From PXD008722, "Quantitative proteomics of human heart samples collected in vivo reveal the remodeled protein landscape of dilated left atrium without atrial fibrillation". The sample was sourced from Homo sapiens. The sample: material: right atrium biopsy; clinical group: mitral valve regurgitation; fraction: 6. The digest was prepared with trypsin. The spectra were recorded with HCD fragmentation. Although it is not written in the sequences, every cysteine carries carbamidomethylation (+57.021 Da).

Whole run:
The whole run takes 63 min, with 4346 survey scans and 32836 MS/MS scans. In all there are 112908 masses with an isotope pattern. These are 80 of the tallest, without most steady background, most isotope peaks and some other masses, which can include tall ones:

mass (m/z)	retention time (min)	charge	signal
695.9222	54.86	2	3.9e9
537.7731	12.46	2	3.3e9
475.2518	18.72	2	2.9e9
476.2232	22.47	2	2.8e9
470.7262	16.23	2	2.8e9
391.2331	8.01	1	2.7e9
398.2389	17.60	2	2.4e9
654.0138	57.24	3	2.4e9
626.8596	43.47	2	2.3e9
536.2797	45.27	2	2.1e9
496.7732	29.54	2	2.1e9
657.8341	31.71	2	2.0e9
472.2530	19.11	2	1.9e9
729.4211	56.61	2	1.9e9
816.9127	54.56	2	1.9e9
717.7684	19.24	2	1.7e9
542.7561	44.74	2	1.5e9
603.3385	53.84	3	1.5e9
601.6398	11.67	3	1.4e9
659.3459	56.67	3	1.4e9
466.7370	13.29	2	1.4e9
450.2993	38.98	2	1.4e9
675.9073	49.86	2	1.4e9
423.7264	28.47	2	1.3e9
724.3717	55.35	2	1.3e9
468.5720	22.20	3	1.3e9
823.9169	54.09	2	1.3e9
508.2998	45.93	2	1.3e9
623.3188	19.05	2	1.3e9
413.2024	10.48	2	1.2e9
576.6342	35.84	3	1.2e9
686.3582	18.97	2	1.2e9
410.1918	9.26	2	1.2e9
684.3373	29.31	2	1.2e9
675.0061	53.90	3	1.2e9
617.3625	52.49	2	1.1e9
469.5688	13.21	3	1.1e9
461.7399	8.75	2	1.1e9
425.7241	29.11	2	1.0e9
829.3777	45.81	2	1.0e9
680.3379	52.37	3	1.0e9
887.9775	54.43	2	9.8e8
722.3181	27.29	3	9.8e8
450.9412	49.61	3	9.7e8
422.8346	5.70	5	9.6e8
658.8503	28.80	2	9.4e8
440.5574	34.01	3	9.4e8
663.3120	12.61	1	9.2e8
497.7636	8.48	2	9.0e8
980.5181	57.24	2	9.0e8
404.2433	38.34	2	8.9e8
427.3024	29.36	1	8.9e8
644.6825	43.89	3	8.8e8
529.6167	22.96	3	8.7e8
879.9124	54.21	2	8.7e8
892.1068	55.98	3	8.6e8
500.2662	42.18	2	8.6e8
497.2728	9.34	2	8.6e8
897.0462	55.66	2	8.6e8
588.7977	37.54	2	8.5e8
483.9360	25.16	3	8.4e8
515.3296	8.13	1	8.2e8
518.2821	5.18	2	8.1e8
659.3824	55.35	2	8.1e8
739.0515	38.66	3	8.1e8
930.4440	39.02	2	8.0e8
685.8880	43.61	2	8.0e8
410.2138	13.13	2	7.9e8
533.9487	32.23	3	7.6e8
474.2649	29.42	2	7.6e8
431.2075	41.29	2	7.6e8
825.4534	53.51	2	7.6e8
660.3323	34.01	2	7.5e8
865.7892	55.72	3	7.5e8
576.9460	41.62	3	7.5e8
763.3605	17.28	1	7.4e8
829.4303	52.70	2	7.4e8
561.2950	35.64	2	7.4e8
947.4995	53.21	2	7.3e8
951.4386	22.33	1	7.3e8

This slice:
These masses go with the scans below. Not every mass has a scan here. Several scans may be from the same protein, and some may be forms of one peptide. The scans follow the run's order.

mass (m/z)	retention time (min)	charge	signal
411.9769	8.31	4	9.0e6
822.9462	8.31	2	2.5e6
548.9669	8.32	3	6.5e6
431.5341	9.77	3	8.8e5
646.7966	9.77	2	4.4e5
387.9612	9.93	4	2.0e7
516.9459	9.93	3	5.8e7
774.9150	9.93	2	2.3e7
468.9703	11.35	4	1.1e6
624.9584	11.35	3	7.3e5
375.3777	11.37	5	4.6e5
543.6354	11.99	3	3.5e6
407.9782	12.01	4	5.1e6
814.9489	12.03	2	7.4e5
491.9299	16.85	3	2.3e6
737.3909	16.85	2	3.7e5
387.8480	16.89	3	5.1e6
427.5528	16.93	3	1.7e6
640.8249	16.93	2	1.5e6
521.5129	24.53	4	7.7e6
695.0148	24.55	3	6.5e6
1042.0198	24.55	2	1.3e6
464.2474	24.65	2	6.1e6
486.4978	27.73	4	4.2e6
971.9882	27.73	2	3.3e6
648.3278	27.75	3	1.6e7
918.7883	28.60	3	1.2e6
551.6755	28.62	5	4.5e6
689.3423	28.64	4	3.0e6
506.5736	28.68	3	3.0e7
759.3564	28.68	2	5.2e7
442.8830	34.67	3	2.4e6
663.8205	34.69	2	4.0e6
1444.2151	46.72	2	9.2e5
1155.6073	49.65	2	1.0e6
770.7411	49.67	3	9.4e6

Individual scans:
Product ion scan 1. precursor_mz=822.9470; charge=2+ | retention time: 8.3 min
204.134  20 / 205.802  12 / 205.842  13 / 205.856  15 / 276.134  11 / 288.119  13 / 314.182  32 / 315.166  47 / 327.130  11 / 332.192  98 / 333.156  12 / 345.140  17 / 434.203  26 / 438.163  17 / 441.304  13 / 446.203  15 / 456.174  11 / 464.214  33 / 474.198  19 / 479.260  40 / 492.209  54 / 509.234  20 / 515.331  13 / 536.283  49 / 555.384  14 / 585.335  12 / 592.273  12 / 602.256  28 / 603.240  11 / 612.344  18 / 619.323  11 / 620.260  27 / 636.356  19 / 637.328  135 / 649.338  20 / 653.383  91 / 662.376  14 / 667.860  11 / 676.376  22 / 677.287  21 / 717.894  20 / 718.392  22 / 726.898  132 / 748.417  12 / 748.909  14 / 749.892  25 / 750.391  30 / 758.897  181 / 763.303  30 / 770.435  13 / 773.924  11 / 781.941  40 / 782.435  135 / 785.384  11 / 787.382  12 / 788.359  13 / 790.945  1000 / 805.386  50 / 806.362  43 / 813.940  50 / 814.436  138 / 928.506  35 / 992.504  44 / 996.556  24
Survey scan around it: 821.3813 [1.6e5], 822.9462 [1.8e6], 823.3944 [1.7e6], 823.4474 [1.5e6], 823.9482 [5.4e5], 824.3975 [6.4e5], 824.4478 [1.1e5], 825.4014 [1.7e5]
Putative IDs:
  RRKPDTIEVQQM[Oxidation]K [very likely]
Protein: Ezrin (EZR, P15311) (or a close relative)
Matched peaks: {"p-CH4SO 2+": 790.945, "p-NH3 2+": 814.436, "b5": 653.383, "p-H2O 2+": 813.940, "y8": 992.504, "y8-CH4SO": 928.506, "b12 2+ 13C": 750.391, "b12 2+": 749.892, "b8": 996.556, "b11 2+": 676.376, "y5": 649.338, "b5-NH3": 636.356, "b10 2+": 612.344, "b3": 441.304, "y5-CH4SO": 585.335, "b11-NH3 2+": 667.860}

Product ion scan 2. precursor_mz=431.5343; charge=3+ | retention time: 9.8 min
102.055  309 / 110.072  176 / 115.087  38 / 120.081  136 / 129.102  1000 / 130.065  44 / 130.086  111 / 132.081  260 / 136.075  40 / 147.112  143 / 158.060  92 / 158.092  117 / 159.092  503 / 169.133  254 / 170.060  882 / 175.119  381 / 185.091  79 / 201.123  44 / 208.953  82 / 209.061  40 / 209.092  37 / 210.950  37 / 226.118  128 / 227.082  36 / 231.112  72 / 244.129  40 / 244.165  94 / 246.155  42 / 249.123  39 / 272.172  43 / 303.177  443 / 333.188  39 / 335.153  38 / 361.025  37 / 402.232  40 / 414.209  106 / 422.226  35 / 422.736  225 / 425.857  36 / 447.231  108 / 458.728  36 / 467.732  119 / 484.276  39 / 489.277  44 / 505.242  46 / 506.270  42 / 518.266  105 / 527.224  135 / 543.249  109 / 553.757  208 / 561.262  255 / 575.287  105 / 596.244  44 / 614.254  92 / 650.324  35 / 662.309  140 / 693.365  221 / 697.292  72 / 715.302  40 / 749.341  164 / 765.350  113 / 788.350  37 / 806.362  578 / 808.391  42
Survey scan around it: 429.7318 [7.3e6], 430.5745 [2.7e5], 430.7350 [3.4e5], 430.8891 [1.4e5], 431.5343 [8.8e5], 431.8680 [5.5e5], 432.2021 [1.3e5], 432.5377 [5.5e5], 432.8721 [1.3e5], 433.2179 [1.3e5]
Putative IDs:
  WGDKGSTEEGAR [near certain]
Protein: Anthrax toxin receptor 2 (ANTXR2, P58335)
Matched peaks: {"y8": 806.362, "imm(W)": 159.092, "y3": 303.177, "y1": 175.119, "imm(E)": 102.055, "y5": 561.262, "y11 2+": 553.757, "y7": 749.341, "y6": 662.309, "b5-NH3": 527.224, "y9 2+": 467.732, "y1-NH3": 158.092, "y5-H2O": 543.249, "y4-H2O": 414.209, "b6-NH3": 614.254, "y2": 246.155, "b7-NH3": 715.302, "y8-H2O": 788.350, "y9-H2O 2+": 458.728, "p-NH3 3+": 425.857}

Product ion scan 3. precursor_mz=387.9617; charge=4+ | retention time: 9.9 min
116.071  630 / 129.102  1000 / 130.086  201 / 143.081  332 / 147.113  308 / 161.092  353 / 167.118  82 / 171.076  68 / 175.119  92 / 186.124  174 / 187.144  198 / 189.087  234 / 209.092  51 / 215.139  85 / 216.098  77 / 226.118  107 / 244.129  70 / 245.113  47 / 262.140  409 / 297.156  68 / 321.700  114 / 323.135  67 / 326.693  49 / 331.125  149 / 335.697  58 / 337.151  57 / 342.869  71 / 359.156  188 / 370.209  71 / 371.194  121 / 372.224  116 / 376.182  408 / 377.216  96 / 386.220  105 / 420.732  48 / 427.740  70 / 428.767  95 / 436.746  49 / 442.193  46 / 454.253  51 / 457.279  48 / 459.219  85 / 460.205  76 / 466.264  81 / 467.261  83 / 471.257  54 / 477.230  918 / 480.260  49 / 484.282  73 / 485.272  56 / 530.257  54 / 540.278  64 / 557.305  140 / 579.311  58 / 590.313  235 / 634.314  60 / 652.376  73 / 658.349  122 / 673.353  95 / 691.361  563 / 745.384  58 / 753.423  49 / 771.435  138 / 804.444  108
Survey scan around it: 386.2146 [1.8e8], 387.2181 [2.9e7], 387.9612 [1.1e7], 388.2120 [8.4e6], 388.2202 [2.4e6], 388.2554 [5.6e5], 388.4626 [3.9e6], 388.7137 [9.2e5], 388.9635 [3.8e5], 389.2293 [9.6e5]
Putative IDs:
  STGKENKITITNDK [near certain]
Protein: Heat shock cognate 71 kDa protein (HSPA8, P11142) (or a close relative)
Matched peaks: {"y1-H2O": 129.102, "y4": 477.230, "y6": 691.361, "y2": 262.140, "y3": 376.182, "a2": 161.092, "y1": 147.113, "y5": 590.313, "b2": 189.087, "y1-NH3": 130.086, "internal-IT-CO": 187.144, "y3-NH3": 359.156, "internal-GK": 186.124, "internal-TND": 331.125, "y7": 804.444, "y6-H2O": 673.353, "internal-IT": 215.139, "y4-H2O": 459.219, "internal-TN": 216.098, "y4-NH3": 460.205, "y2-H2O": 244.129, "b2-H2O": 171.076, "y10-H2O 2+": 579.311, "b7": 745.384, "internal-ENKI": 485.272, "b9-H2O 2+": 471.257, "y12 3+": 454.253, "b9 2+": 480.260, "internal-NKIT": 457.279, "b8-H2O 2+": 420.732, "y2-NH3": 245.113}

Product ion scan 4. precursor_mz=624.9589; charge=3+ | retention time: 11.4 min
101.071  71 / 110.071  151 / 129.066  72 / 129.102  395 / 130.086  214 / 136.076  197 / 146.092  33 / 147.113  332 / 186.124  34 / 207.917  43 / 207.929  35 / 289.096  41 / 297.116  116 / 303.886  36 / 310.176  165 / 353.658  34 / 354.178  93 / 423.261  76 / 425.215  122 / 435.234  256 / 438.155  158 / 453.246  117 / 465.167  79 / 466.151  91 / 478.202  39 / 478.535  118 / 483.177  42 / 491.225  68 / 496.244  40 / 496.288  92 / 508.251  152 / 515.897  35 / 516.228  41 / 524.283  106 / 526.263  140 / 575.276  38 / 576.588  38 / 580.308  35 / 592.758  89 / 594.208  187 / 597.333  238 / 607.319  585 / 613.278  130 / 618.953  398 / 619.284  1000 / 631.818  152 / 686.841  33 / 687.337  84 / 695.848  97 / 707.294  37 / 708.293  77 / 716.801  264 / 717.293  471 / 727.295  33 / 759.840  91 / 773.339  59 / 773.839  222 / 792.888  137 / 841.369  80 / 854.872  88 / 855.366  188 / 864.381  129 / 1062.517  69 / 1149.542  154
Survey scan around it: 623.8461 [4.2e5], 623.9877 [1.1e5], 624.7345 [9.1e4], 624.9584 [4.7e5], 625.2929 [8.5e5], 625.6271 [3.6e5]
Putative IDs:
  QCGHQISACHRDIYK [near certain]
Protein: Plasma kallikrein (KLKB1, P03952)
Matched peaks: {"p-NH3 3+": 619.284, "b12-NH3 2+": 717.293, "p-H2O 3+": 618.953, "y1-H2O": 129.102, "y1": 147.113, "b12-H2O 2+": 716.801, "b13-NH3 2+": 773.839, "y1-NH3": 130.086, "imm(Y)": 136.076, "b14-NH3 2+": 855.366, "b5-NH3": 594.208, "y2": 310.176, "y9": 1149.542, "y10 2+": 631.818, "imm(H)": 110.071, "y13 2+": 792.888, "b8-H2O": 864.381, "b5-H2O 2+": 297.116, "y11 2+": 695.848, "b4-NH3": 466.151, "b14-H2O 2+": 854.872, "y11-NH3 2+": 687.337, "b4-H2O": 465.167, "y3": 423.261, "a1": 101.071, "y8": 1062.517, "b13-H2O 2+": 773.339, "b4": 483.177, "b2": 289.096, "y7 2+": 496.244, "y9 2+": 575.276, "b6-NH3": 707.294, "b6-H2O 2+": 353.658, "y11-H2O 2+": 686.841}

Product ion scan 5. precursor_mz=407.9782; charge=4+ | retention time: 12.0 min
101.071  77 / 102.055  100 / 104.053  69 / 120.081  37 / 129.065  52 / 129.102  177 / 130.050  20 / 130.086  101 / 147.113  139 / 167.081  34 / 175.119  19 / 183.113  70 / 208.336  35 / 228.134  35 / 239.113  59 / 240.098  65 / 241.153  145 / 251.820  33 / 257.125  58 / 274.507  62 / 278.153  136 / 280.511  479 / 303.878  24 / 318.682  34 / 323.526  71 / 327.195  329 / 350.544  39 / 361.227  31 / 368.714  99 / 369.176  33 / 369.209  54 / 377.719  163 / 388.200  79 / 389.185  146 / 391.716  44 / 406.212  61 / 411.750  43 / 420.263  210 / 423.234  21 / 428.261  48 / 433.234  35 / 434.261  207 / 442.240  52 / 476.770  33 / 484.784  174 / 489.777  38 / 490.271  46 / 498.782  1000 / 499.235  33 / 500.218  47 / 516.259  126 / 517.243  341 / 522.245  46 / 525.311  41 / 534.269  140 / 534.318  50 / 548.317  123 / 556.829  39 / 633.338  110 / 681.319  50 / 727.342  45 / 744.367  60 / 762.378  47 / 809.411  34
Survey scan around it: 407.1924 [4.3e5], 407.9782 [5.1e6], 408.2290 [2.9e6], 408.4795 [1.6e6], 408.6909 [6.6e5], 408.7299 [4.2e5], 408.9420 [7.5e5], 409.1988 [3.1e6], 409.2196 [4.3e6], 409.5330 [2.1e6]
Putative IDs:
  RRKPDTIEVQQMK [near certain]
Protein: Ezrin (EZR, P15311) (or a close relative)
Matched peaks: {"b8 2+": 498.782, "y4-NH3": 517.243, "b5 2+": 327.195, "b7 2+": 434.261, "y1-H2O": 129.102, "b6 2+": 377.719, "y3-NH3": 389.185, "y4": 534.269, "y1": 147.113, "y2": 278.153, "y4-H2O": 516.259, "b9 2+": 548.317, "y5": 633.338, "y1-NH3": 130.086, "imm(E)": 102.055, "b6-H2O 2+": 368.714, "y3-H2O": 388.200, "imm(Q)": 101.071, "imm(M)": 104.053, "y3": 406.212, "y6-H2O": 744.367, "internal-QQ": 257.125, "b6-NH3 2+": 369.209, "y6": 762.378, "b8-NH3 2+": 490.271, "b8-H2O 2+": 489.777, "internal-VQ": 228.134, "b5-NH3 2+": 318.682}

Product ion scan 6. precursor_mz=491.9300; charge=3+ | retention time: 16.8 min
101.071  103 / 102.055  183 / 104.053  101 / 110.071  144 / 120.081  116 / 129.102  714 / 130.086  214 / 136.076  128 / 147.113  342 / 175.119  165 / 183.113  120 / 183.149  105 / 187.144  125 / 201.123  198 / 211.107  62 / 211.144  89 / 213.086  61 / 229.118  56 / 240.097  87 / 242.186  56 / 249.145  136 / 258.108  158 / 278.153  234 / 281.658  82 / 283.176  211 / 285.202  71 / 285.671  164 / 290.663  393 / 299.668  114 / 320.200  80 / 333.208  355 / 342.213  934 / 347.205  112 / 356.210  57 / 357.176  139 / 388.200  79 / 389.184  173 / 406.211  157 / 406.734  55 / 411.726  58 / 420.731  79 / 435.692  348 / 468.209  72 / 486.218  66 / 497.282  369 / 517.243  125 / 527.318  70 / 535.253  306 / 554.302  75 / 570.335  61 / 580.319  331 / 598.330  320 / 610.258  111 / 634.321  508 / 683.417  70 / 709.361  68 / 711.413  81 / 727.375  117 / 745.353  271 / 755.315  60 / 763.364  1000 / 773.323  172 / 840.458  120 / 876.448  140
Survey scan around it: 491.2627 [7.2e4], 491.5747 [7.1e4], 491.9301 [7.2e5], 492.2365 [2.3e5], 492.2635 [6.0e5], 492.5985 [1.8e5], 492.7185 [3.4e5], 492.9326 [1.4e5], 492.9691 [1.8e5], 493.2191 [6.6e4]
Against scan 5, this peptide measures about 155.12 Da lighter. Recurring here: scan 5's y1, y2 and y3.
Putative IDs:
  RKPDTIEVQ[Deamidated]QMK [near certain]
Protein: Ezrin (EZR, P15311) (or a close relative)
Matched peaks: {"y6": 763.364, "y1-H2O": 129.102, "y5": 634.321, "b5-H2O 2+": 290.663, "b4": 497.282, "y1": 147.113, "b5-H2O": 580.319, "b5": 598.330, "y4": 535.253, "y6-H2O": 745.353, "y2": 278.153, "y1-NH3": 130.086, "internal-EV-CO": 201.123, "imm(E)": 102.055, "y3-NH3": 389.184, "internal-Q[Deamidated]Q": 258.108, "y3": 406.211, "y7": 876.448, "internal-VQ[Deamidated]Q": 357.176, "b4 2+": 249.145, "y4-H2O": 517.243, "b7": 840.458, "b5 2+": 299.668, "b6-H2O 2+": 347.205, "imm(Q)": 101.071, "imm(M)": 104.053, "b6": 711.413, "y3-H2O": 388.200, "b7 2+": 420.731, "b2": 285.202, "a6": 683.417, "internal-EVQ[Deamidated]Q": 486.218, "internal-EV-H2O": 211.107, "internal-PD": 213.086, "a5": 570.335, "b7-H2O 2+": 411.726, "b6 2+": 356.210, "internal-EV": 229.118}

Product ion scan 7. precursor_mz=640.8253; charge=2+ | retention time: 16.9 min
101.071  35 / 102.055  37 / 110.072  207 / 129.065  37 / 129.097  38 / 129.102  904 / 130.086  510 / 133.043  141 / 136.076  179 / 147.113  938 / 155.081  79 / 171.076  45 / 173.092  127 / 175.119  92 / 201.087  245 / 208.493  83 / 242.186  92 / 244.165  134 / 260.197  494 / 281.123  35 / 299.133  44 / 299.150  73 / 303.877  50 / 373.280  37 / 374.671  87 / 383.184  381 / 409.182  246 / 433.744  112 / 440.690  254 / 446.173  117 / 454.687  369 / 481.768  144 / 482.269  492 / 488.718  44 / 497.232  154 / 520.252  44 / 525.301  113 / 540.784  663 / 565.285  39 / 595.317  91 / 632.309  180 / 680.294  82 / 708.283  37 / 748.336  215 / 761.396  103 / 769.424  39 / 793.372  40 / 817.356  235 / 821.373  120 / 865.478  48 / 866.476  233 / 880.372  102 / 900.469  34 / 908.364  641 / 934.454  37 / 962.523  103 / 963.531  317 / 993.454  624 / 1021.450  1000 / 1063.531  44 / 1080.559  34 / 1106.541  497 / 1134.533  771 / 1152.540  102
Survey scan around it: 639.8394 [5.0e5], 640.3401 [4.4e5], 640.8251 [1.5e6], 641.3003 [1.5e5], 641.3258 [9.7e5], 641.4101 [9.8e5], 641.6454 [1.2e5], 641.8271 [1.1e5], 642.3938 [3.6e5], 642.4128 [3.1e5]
Putative IDs:
  AEYRNNCLLK [near certain]
Protein: Plasma kallikrein (KLKB1, P03952)
Matched peaks: {"b8": 1021.450, "y1": 147.113, "y1-H2O": 129.102, "b9": 1134.533, "y8 2+": 540.784, "b7": 908.364, "a8": 993.454, "y1-NH3": 130.086, "a9": 1106.541, "y2": 260.197, "b7 2+": 454.687, "b2": 201.087, "b6": 748.336, "p-NH3 2+": 632.309, "imm(Y)": 136.076, "imm(C(cam))": 133.043, "a2": 173.092, "b7-NH3 2+": 446.173, "y6": 761.396, "a7": 880.372, "y2-H2O": 242.186, "b6 2+": 374.671, "b4": 520.252, "y8-NH3": 1063.531, "imm(E)": 102.055, "y3": 373.280, "y7-NH3": 900.469, "y8": 1080.559}

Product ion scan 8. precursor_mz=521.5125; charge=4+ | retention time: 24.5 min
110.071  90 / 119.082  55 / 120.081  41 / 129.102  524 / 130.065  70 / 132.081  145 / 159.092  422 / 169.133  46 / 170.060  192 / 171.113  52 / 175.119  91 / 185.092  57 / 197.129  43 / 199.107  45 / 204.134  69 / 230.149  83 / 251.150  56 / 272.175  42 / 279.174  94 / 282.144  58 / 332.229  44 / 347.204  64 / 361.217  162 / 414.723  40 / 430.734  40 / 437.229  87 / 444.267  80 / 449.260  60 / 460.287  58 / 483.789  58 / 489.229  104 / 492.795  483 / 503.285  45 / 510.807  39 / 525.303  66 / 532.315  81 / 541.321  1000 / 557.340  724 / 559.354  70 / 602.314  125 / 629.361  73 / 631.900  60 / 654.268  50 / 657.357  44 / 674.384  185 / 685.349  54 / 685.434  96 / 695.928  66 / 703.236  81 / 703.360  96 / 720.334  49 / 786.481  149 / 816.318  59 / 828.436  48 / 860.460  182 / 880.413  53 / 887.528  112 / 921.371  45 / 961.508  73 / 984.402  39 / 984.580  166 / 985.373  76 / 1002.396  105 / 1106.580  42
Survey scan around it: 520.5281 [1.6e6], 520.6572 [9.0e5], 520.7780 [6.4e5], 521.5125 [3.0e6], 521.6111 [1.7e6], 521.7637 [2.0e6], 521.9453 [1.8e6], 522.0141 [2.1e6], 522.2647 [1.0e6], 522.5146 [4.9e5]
Putative IDs:
  WLHSM[Oxidation]TDDPPTTKPLTAR [near certain]
Protein: NADH dehydrogenase [ubiquinone] 1 alpha subcomplex subunit 12 (NDUFA12, Q9UI09)
Matched peaks: {"y10 2+": 541.321, "y5": 557.340, "y9 2+": 492.795, "imm(W)": 159.092, "y9": 984.580, "y10 3+": 361.217, "y7": 786.481, "y8": 887.528, "b8": 1002.396, "y6": 685.434, "y5 2+": 279.174, "y1": 175.119, "imm(H)": 110.071, "b3": 437.229, "internal-TK": 230.149, "y10-H2O 2+": 532.315, "y8 2+": 444.267, "internal-PPTTK": 525.303, "y3": 347.204, "y9-H2O 2+": 483.789, "y4": 460.287, "internal-LH": 251.150, "internal-PT-CO": 171.113, "internal-PT": 199.107, "a2": 272.175}

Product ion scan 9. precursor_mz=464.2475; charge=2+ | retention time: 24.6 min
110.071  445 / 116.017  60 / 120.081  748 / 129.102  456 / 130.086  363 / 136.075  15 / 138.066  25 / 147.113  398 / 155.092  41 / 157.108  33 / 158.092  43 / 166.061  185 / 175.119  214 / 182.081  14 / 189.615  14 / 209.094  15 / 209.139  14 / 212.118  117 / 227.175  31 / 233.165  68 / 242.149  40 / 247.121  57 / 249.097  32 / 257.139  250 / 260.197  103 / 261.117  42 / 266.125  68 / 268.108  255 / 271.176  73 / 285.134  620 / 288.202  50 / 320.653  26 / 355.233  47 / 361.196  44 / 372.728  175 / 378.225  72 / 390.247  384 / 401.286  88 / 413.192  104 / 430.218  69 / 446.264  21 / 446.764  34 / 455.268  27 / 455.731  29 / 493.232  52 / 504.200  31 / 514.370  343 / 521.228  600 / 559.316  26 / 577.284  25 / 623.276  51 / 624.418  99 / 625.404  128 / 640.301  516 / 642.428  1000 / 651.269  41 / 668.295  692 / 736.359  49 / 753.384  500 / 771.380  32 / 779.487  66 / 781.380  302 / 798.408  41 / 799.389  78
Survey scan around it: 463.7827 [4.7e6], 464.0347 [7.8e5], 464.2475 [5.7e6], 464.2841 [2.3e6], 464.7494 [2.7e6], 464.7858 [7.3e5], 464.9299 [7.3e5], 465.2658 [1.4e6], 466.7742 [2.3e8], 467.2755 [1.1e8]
Putative IDs:
  RFGCFLK [near certain]
Protein: Plasma kallikrein (KLKB1, P03952)
Matched peaks: {"imm(F)": 120.081, "b5": 668.295, "b4": 521.228, "a5": 640.301, "a6": 753.384, "y1-H2O": 129.102, "y1": 147.113, "y1-NH3": 130.086, "b6": 781.380, "y2": 260.197, "a4": 493.232, "b3": 361.196, "b4 2+": 261.117, "b5-NH3": 651.269, "y6": 771.380, "b4-NH3": 504.200, "p-NH3 2+": 455.731}

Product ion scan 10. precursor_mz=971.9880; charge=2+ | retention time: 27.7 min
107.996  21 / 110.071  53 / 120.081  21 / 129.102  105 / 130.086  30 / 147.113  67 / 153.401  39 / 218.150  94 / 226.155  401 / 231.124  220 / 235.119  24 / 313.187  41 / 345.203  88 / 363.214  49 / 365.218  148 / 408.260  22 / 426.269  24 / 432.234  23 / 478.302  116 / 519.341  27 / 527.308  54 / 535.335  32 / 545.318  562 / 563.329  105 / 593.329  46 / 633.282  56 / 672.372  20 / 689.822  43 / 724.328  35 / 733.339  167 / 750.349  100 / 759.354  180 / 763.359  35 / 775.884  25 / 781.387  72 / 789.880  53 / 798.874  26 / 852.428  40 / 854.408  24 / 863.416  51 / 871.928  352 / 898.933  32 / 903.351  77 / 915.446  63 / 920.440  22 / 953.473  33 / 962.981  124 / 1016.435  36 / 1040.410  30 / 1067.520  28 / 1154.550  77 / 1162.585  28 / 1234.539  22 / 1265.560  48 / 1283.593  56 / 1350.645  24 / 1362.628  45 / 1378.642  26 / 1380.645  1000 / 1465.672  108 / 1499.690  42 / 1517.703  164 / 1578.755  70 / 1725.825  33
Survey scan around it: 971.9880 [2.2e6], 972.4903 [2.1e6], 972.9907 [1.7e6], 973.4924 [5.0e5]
Putative IDs:
  LSPKHPESNTAGMDIFAK [near certain]
Protein: Chloride intracellular channel protein 4 (CLIC4, Q9Y696)
Matched peaks: {"y13": 1380.645, "b5-H2O": 545.318, "internal-PK": 226.155, "y16 2+": 871.928, "y14 2+": 759.354, "b14 2+": 733.339, "y14": 1517.703, "y3": 365.218, "p-H2O 2+": 962.981, "y4": 478.302, "b14": 1465.672, "y1-H2O": 129.102, "b5": 563.329, "y14-H2O 2+": 750.349, "y2": 218.150, "y11": 1154.550, "y7": 781.387, "b15": 1578.755, "y1": 147.113, "y17 2+": 915.446, "y12": 1283.593, "imm(H)": 110.071, "b15 2+": 789.880, "b16 2+": 863.416, "internal-PKH": 363.214, "y5": 593.329, "y13-H2O": 1362.628, "y14-H2O": 1499.690, "internal-SPK": 313.187, "y8": 852.428, "b14-H2O 2+": 724.328, "b16": 1725.825, "y9": 953.473, "a5": 535.335, "b17 2+": 898.933, "y1-NH3": 130.086, "b11": 1162.585, "y10": 1067.520, "internal-HP": 235.119, "b16-H2O 2+": 854.408, "b4": 426.269, "b13": 1350.645, "b4-H2O": 408.260, "imm(F)": 120.081}

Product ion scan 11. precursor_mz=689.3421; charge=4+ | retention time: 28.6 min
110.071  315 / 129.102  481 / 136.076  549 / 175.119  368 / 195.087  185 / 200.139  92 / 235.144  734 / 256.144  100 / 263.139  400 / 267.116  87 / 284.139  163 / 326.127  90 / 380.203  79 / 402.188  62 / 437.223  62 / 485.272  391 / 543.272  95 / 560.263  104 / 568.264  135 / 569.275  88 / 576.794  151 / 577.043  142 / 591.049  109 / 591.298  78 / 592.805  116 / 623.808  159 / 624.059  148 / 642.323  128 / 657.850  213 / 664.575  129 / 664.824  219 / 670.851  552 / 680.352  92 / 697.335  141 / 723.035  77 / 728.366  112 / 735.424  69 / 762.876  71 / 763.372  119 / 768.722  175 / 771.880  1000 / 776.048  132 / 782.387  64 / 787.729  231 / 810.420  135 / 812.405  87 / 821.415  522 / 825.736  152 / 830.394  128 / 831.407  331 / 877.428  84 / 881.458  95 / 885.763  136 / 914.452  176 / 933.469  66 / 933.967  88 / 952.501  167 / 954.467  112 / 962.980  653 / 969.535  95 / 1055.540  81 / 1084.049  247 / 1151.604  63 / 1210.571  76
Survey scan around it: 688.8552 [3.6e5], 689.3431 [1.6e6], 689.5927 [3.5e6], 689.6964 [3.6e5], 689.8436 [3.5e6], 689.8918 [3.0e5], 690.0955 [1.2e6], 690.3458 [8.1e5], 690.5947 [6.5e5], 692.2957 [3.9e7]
Putative IDs:
  VYMGHGGKPWVSDFSHPHYLAGRR [near certain]
Protein: Cytosolic non-specific dipeptidase (CNDP2, Q96KP4)
Matched peaks: {"y13 2+": 771.880, "a2": 235.144, "y16 2+": 962.980, "y11 2+": 670.851, "imm(Y)": 136.076, "y14 2+": 821.415, "b2": 263.139, "y8 2+": 485.272, "y1": 175.119, "y22 3+": 831.407, "imm(H)": 110.071, "y19 2+": 1084.049, "y21 3+": 787.729, "y23 4+ 13C": 664.824, "internal-GH": 195.087, "y15 2+": 914.452, "y20 3+": 768.722, "y8-NH3": 952.501, "internal-PW": 284.139, "y22 4+": 623.808, "y22 4+ 13C": 624.059, "y23 3+": 885.763, "y23 4+": 664.575, "b8": 830.394, "y16 3+": 642.323, "y13-NH3 2+": 763.372, "y12 2+": 728.366, "y16-NH3 2+": 954.467, "y21 4+": 591.049, "internal-PW-CO": 256.144, "y8": 969.535, "internal-MGH": 326.127, "y14-H2O 2+": 812.405, "y18 2+": 1055.540, "internal-HGGK": 380.203, "y21 4+ 13C": 591.298, "y19 3+": 723.035, "y13-H2O 2+": 762.876, "y6": 735.424}
Likely also present: AKLEATLQEEAAIQQEHR (3+, m/z 689.03): b2 200.139, y4 569.275, y5 697.335, y6 810.420, y7 881.458, y10 1210.571

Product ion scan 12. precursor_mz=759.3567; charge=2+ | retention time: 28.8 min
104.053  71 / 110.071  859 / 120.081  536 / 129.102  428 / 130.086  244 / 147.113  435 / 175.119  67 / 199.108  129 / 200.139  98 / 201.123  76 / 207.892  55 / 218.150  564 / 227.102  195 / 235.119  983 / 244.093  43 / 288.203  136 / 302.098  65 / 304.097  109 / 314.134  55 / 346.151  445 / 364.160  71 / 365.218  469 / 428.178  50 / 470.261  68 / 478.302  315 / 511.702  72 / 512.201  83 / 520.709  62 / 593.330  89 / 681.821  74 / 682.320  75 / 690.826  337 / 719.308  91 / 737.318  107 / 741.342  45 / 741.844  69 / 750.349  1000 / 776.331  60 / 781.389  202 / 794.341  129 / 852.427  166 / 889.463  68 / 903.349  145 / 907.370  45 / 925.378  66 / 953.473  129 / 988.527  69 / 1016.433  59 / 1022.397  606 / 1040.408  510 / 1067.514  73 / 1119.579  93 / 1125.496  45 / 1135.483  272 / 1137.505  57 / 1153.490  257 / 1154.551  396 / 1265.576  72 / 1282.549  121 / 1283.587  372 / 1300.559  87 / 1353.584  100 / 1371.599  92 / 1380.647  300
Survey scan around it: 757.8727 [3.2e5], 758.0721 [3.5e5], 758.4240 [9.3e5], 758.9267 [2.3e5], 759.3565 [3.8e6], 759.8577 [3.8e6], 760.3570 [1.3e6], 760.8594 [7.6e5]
Relative to scan 10, the neutral mass is about 425.26 Da lighter. The peaks in common include that scan's y5, y7, y8, y9, y10, y11, y12 and y13. Moved by the same mass, divided by the ion's charge: that scan's b11 to 737.318 (b7 here), b13 to 925.378 (b9 here), b14 to 1040.408 (b10 here), b14 2+ to 520.709 (b10 2+ here), b15 to 1153.490 (b11 here).
Putative IDs:
  HPESNTAGMDIFAK [near certain]
Protein: Chloride intracellular channel protein 4 (CLIC4, Q9Y696)
Matched peaks: {"p-H2O 2+": 750.349, "b2": 235.119, "imm(H)": 110.071, "b10-H2O": 1022.397, "y2": 218.150, "imm(F)": 120.081, "b10": 1040.408, "y3": 365.218, "b3-H2O": 346.151, "y1": 147.113, "y1-H2O": 129.102, "y11": 1154.551, "y12": 1283.587, "y13 2+": 690.826, "y4": 478.302, "y13": 1380.647, "b11-H2O": 1135.483, "b11": 1153.490, "y1-NH3": 130.086, "y7": 781.389, "internal-PE": 227.102, "y8": 852.427, "internal-PE-CO": 199.108, "b8": 794.341, "y9": 953.473, "b12-H2O": 1282.549, "internal-GMD": 304.097, "b7": 737.318, "b13-H2O": 1353.584, "y2-H2O": 200.139, "b13": 1371.599, "b7-H2O": 719.308, "y5": 593.330, "b12": 1300.559, "b10-H2O 2+ 13C": 512.201, "y2-NH3": 201.123, "y13-H2O 2+ 13C": 682.320, "y13-H2O 2+": 681.821, "y10": 1067.514, "b10-H2O 2+": 511.702, "y12-H2O": 1265.576, "b3": 364.160, "imm(M)": 104.053, "b9": 925.378, "b10 2+": 520.709, "b8-H2O": 776.331, "internal-PES": 314.134, "internal-PESN": 428.178, "a11": 1125.496, "b9-H2O": 907.370}

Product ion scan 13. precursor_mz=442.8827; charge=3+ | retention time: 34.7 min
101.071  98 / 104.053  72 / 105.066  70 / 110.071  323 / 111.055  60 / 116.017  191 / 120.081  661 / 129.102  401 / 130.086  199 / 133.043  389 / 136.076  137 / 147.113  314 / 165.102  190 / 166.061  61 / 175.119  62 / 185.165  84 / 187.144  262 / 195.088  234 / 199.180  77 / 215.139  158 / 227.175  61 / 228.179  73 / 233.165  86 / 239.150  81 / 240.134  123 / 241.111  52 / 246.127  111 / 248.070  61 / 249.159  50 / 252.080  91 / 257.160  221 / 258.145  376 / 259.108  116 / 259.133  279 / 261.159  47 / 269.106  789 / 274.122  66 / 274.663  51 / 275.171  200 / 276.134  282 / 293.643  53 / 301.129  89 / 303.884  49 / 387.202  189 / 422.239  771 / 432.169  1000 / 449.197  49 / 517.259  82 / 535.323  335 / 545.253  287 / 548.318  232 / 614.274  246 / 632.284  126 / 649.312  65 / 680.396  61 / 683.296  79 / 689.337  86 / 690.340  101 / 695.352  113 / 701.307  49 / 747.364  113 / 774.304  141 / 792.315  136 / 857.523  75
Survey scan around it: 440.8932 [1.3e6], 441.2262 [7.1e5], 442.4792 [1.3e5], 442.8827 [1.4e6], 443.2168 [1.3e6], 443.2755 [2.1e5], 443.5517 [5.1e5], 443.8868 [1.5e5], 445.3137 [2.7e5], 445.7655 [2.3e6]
Putative IDs:
  MHYISCIFQK [near certain]
Protein: Ankyrin repeat and MYND domain-containing protein 2 (ANKMY2, Q8IV38)
Matched peaks: {"b3": 432.169, "b2": 269.106, "y3": 422.239, "imm(F)": 120.081, "y1-H2O": 129.102, "imm(C(cam))": 133.043, "y2-NH3": 258.145, "y4": 535.323, "imm(H)": 110.071, "y1": 147.113, "b4": 545.253, "internal-FQ": 276.134, "b5-H2O": 614.274, "y2-H2O": 257.160, "y2": 275.171, "y1-NH3": 130.086, "b6-H2O": 774.304, "imm(Y)": 136.076, "b6": 792.315, "b5": 632.284, "y5": 695.352, "internal-CI-CO": 246.127, "imm(Q)": 101.071, "internal-HY": 301.129, "internal-IF-CO": 233.165, "a4": 517.259, "imm(M)": 104.053, "internal-CI": 274.122, "internal-SC": 248.070, "a2": 241.111, "internal-IF": 261.159}

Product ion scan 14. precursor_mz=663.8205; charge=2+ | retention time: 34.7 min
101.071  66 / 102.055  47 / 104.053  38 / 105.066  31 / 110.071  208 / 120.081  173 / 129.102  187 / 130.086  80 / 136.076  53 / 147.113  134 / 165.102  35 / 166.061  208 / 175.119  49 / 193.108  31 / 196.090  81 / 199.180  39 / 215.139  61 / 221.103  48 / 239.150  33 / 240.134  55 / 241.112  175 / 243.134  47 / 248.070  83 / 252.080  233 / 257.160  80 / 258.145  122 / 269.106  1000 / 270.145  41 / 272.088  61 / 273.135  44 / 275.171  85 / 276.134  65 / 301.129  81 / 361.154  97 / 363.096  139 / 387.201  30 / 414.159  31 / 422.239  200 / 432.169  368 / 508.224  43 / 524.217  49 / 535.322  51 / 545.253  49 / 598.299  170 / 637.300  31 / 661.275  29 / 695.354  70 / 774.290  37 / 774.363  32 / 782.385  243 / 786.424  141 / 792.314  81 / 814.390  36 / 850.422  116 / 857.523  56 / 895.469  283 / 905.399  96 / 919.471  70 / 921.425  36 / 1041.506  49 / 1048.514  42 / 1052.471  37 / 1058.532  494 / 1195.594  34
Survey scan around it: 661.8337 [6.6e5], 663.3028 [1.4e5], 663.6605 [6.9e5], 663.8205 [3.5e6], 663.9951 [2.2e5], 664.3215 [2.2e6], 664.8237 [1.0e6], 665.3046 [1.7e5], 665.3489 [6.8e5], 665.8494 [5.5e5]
Same neutral mass as scan 13, at another charge and at about the same time. Shared peaks include that scan's b3, b4, b6, y1, y2, y3, y4 and y5.
Putative IDs:
  MHYISCIFQK [near certain]
Protein: Ankyrin repeat and MYND domain-containing protein 2 (ANKMY2, Q8IV38)
Matched peaks: {"b2": 269.106, "y8": 1058.532, "b3": 432.169, "y7": 895.469, "y6": 782.385, "imm(H)": 110.071, "y3": 422.239, "y1-H2O": 129.102, "a2": 241.112, "imm(F)": 120.081, "y9 2+": 598.299, "y1": 147.113, "y2-NH3": 258.145, "internal-ISC": 361.154, "b7": 905.399, "y2": 275.171, "internal-SC": 248.070, "internal-HY": 301.129, "b6": 792.314, "y1-NH3": 130.086, "y2-H2O": 257.160, "y5": 695.354, "imm(Q)": 101.071, "internal-FQ": 276.134, "imm(Y)": 136.076, "y4": 535.322, "b4": 545.253, "y8-NH3": 1041.506, "internal-YISC": 524.217, "internal-HY-CO": 273.135, "internal-SCIF": 508.224, "imm(M)": 104.053, "b8": 1052.471, "y9": 1195.594, "b3-H2O": 414.159}

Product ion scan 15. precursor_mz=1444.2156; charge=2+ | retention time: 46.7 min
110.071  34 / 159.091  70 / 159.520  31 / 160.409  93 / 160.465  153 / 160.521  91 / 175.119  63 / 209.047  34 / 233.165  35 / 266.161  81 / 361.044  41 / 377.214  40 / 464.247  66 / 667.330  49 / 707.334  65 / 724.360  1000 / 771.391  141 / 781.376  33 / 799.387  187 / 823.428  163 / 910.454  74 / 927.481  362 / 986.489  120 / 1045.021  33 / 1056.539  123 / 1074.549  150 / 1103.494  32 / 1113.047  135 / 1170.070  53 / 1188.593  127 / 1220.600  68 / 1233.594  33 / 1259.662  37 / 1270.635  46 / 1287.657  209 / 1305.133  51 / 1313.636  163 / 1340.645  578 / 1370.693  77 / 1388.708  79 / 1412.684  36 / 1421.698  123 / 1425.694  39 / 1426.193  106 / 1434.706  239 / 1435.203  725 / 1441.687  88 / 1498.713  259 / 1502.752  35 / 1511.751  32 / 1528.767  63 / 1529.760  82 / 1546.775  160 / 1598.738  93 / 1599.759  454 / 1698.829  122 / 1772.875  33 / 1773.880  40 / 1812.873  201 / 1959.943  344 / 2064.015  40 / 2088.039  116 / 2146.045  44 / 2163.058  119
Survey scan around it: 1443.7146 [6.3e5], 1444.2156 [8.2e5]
Putative IDs:
  FIWTNHKFNVTGTPEQYVPYSTTR with an M+1 precursor [near certain]
Protein: NADH dehydrogenase [ubiquinone] 1 alpha subcomplex subunit 12 (NDUFA12, Q9UI09)
Matched peaks: {"y6": 724.360, "p-NH3 2+": 1435.203, "y11": 1340.645, "y14": 1599.759, "b7": 927.481, "y17": 1959.943, "y13": 1498.713, "p-H2O 2+": 1434.706, "b10": 1287.657, "y16": 1812.873, "b6": 799.387, "y7": 823.428, "y22 2+": 1313.636, "b13": 1546.775, "b8": 1074.549, "a6": 771.391, "y19 2+": 1113.047, "b9": 1188.593, "b8-H2O": 1056.539, "y15": 1698.829, "y8": 986.489, "b18": 2163.058, "y18": 2088.039, "y12": 1441.687, "b13-NH3": 1529.760, "internal-HK": 266.161, "b11": 1388.708, "b11-H2O": 1370.693, "b7-NH3": 910.454, "imm(W)": 159.091, "y21 2+": 1220.600, "y4": 464.247, "y6-NH3": 707.334, "y1": 175.119, "b13-H2O": 1528.767, "y20 2+": 1170.070, "y22-NH3 2+": 1305.133, "b10-NH3": 1270.635, "b18-NH3": 2146.045, "y3": 377.214, "b15 13C": 1773.880, "a10": 1259.662, "a2": 233.165, "imm(H)": 110.071, "b15": 1772.875, "b6-H2O": 781.376}

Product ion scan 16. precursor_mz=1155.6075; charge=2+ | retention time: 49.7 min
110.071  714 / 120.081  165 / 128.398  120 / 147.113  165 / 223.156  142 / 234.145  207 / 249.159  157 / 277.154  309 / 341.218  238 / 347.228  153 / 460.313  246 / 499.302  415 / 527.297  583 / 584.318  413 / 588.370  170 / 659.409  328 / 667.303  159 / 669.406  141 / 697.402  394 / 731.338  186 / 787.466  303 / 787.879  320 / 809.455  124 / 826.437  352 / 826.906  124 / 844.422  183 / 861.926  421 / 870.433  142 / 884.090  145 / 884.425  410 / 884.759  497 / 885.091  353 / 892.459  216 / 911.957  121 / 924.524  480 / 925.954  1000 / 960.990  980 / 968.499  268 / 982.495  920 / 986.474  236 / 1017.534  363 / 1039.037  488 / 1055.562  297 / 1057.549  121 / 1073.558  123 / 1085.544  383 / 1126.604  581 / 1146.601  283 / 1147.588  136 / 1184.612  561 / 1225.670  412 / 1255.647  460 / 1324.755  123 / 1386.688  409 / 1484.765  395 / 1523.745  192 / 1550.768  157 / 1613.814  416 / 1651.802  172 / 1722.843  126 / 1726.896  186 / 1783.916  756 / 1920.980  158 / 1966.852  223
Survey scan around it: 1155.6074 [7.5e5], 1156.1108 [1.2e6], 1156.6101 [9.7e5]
Putative IDs:
  YLLHGLECVVAMHQAQLISK [near certain]
Protein: Eukaryotic translation initiation factor 5 (EIF5, P55010)
Matched peaks: {"b16 2+": 925.954, "y17 2+": 960.990, "b17 2+": 982.495, "y16": 1783.916, "imm(H)": 110.071, "b4": 527.297, "y10": 1126.604, "b10": 1184.612, "b18 2+": 1039.037, "y8": 924.524, "b11": 1255.647, "b15 2+": 861.926, "y14": 1613.814, "a4": 499.302, "b5": 584.318, "y11": 1225.670, "b12": 1386.688, "y13": 1484.765, "b6": 697.402, "b9": 1085.544, "y18 2+": 1017.534, "b7": 826.437, "y6": 659.409, "b2": 277.154, "y7": 787.466, "y9": 1055.562, "p-H2O 2+": 1146.601, "y4": 460.313, "b8": 986.474, "y16 2+": 892.459, "y2": 234.145, "b13": 1523.745, "y15": 1726.896, "b14": 1651.802, "y5": 588.370, "y1": 147.113, "y17": 1920.980, "a2": 249.159, "y3": 347.228, "a6": 669.406, "b15": 1722.843, "b19-H2O 2+": 1073.558, "a9": 1057.549}

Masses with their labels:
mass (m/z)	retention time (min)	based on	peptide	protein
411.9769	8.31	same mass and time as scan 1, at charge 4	RRKPDTIEVQQM[Oxidation]K	EZR (or a close relative)
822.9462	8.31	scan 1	RRKPDTIEVQQM[Oxidation]K	EZR (or a close relative)
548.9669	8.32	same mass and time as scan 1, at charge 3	RRKPDTIEVQQM[Oxidation]K	EZR (or a close relative)
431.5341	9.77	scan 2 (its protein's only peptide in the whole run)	WGDKGSTEEGAR	ANTXR2 (rests on one peptide)
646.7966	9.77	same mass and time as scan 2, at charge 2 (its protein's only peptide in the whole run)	WGDKGSTEEGAR	ANTXR2 (rests on one peptide)
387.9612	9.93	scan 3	STGKENKITITNDK	HSPA8 (or a close relative)
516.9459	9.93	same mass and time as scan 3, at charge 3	STGKENKITITNDK	HSPA8 (or a close relative)
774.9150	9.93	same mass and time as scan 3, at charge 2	STGKENKITITNDK	HSPA8 (or a close relative)
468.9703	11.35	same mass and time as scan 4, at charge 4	QCGHQISACHRDIYK	KLKB1
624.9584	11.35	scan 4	QCGHQISACHRDIYK	KLKB1
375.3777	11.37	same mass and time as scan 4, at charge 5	QCGHQISACHRDIYK	KLKB1
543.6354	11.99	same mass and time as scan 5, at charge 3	RRKPDTIEVQQMK	EZR (or a close relative)
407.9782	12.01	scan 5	RRKPDTIEVQQMK	EZR (or a close relative)
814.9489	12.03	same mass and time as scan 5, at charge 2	RRKPDTIEVQQMK	EZR (or a close relative)
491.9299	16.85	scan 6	RKPDTIEVQ[Deamidated]QMK	EZR (or a close relative)
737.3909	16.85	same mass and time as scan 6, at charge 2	RKPDTIEVQ[Deamidated]QMK	EZR (or a close relative)
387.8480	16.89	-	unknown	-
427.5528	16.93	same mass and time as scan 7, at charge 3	AEYRNNCLLK	KLKB1
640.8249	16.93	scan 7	AEYRNNCLLK	KLKB1
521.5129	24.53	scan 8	WLHSM[Oxidation]TDDPPTTKPLTAR	NDUFA12
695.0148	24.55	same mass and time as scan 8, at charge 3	WLHSM[Oxidation]TDDPPTTKPLTAR	NDUFA12
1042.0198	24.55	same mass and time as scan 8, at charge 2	WLHSM[Oxidation]TDDPPTTKPLTAR	NDUFA12
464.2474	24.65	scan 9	RFGCFLK	KLKB1
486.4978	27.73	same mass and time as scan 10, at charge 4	LSPKHPESNTAGMDIFAK	CLIC4
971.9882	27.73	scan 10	LSPKHPESNTAGMDIFAK	CLIC4
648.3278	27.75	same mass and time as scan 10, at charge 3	LSPKHPESNTAGMDIFAK	CLIC4
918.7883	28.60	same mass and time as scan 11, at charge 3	VYMGHGGKPWVSDFSHPHYLAGRR	CNDP2
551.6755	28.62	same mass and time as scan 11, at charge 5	VYMGHGGKPWVSDFSHPHYLAGRR	CNDP2
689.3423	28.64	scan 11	VYMGHGGKPWVSDFSHPHYLAGRR	CNDP2
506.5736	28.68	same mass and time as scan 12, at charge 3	HPESNTAGMDIFAK	CLIC4
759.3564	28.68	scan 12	HPESNTAGMDIFAK	CLIC4
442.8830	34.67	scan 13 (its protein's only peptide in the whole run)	MHYISCIFQK	ANKMY2 (rests on one peptide)
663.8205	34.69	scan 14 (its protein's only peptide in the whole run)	MHYISCIFQK	ANKMY2 (rests on one peptide)
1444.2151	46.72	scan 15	FIWTNHKFNVTGTPEQYVPYSTTR with an M+1 precursor	NDUFA12
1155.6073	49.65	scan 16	YLLHGLECVVAMHQAQLISK	EIF5
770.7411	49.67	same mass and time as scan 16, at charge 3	YLLHGLECVVAMHQAQLISK	EIF5

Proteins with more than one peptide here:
- Scans 1, 5 and 6: 2 peptides of Ezrin (EZR, P15311). These scans cover residues 294-306 of its 586 residues. Each could also come from a close relative.
- Scans 4, 7 and 9: 3 peptides of Plasma kallikrein (KLKB1, P03952). These scans cover residues 74-80, 103-117 and 160-169 of its 638 residues.
- Scans 8 and 15: 2 peptides of NADH dehydrogenase [ubiquinone] 1 alpha subcomplex subunit 12 (NDUFA12, Q9UI09). These scans cover residues 89-106 and 108-131 of its 145 residues.
- Scans 10 and 12: 2 peptides of Chloride intracellular channel protein 4 (CLIC4, Q9Y696). These scans cover residues 107-124 of its 253 residues.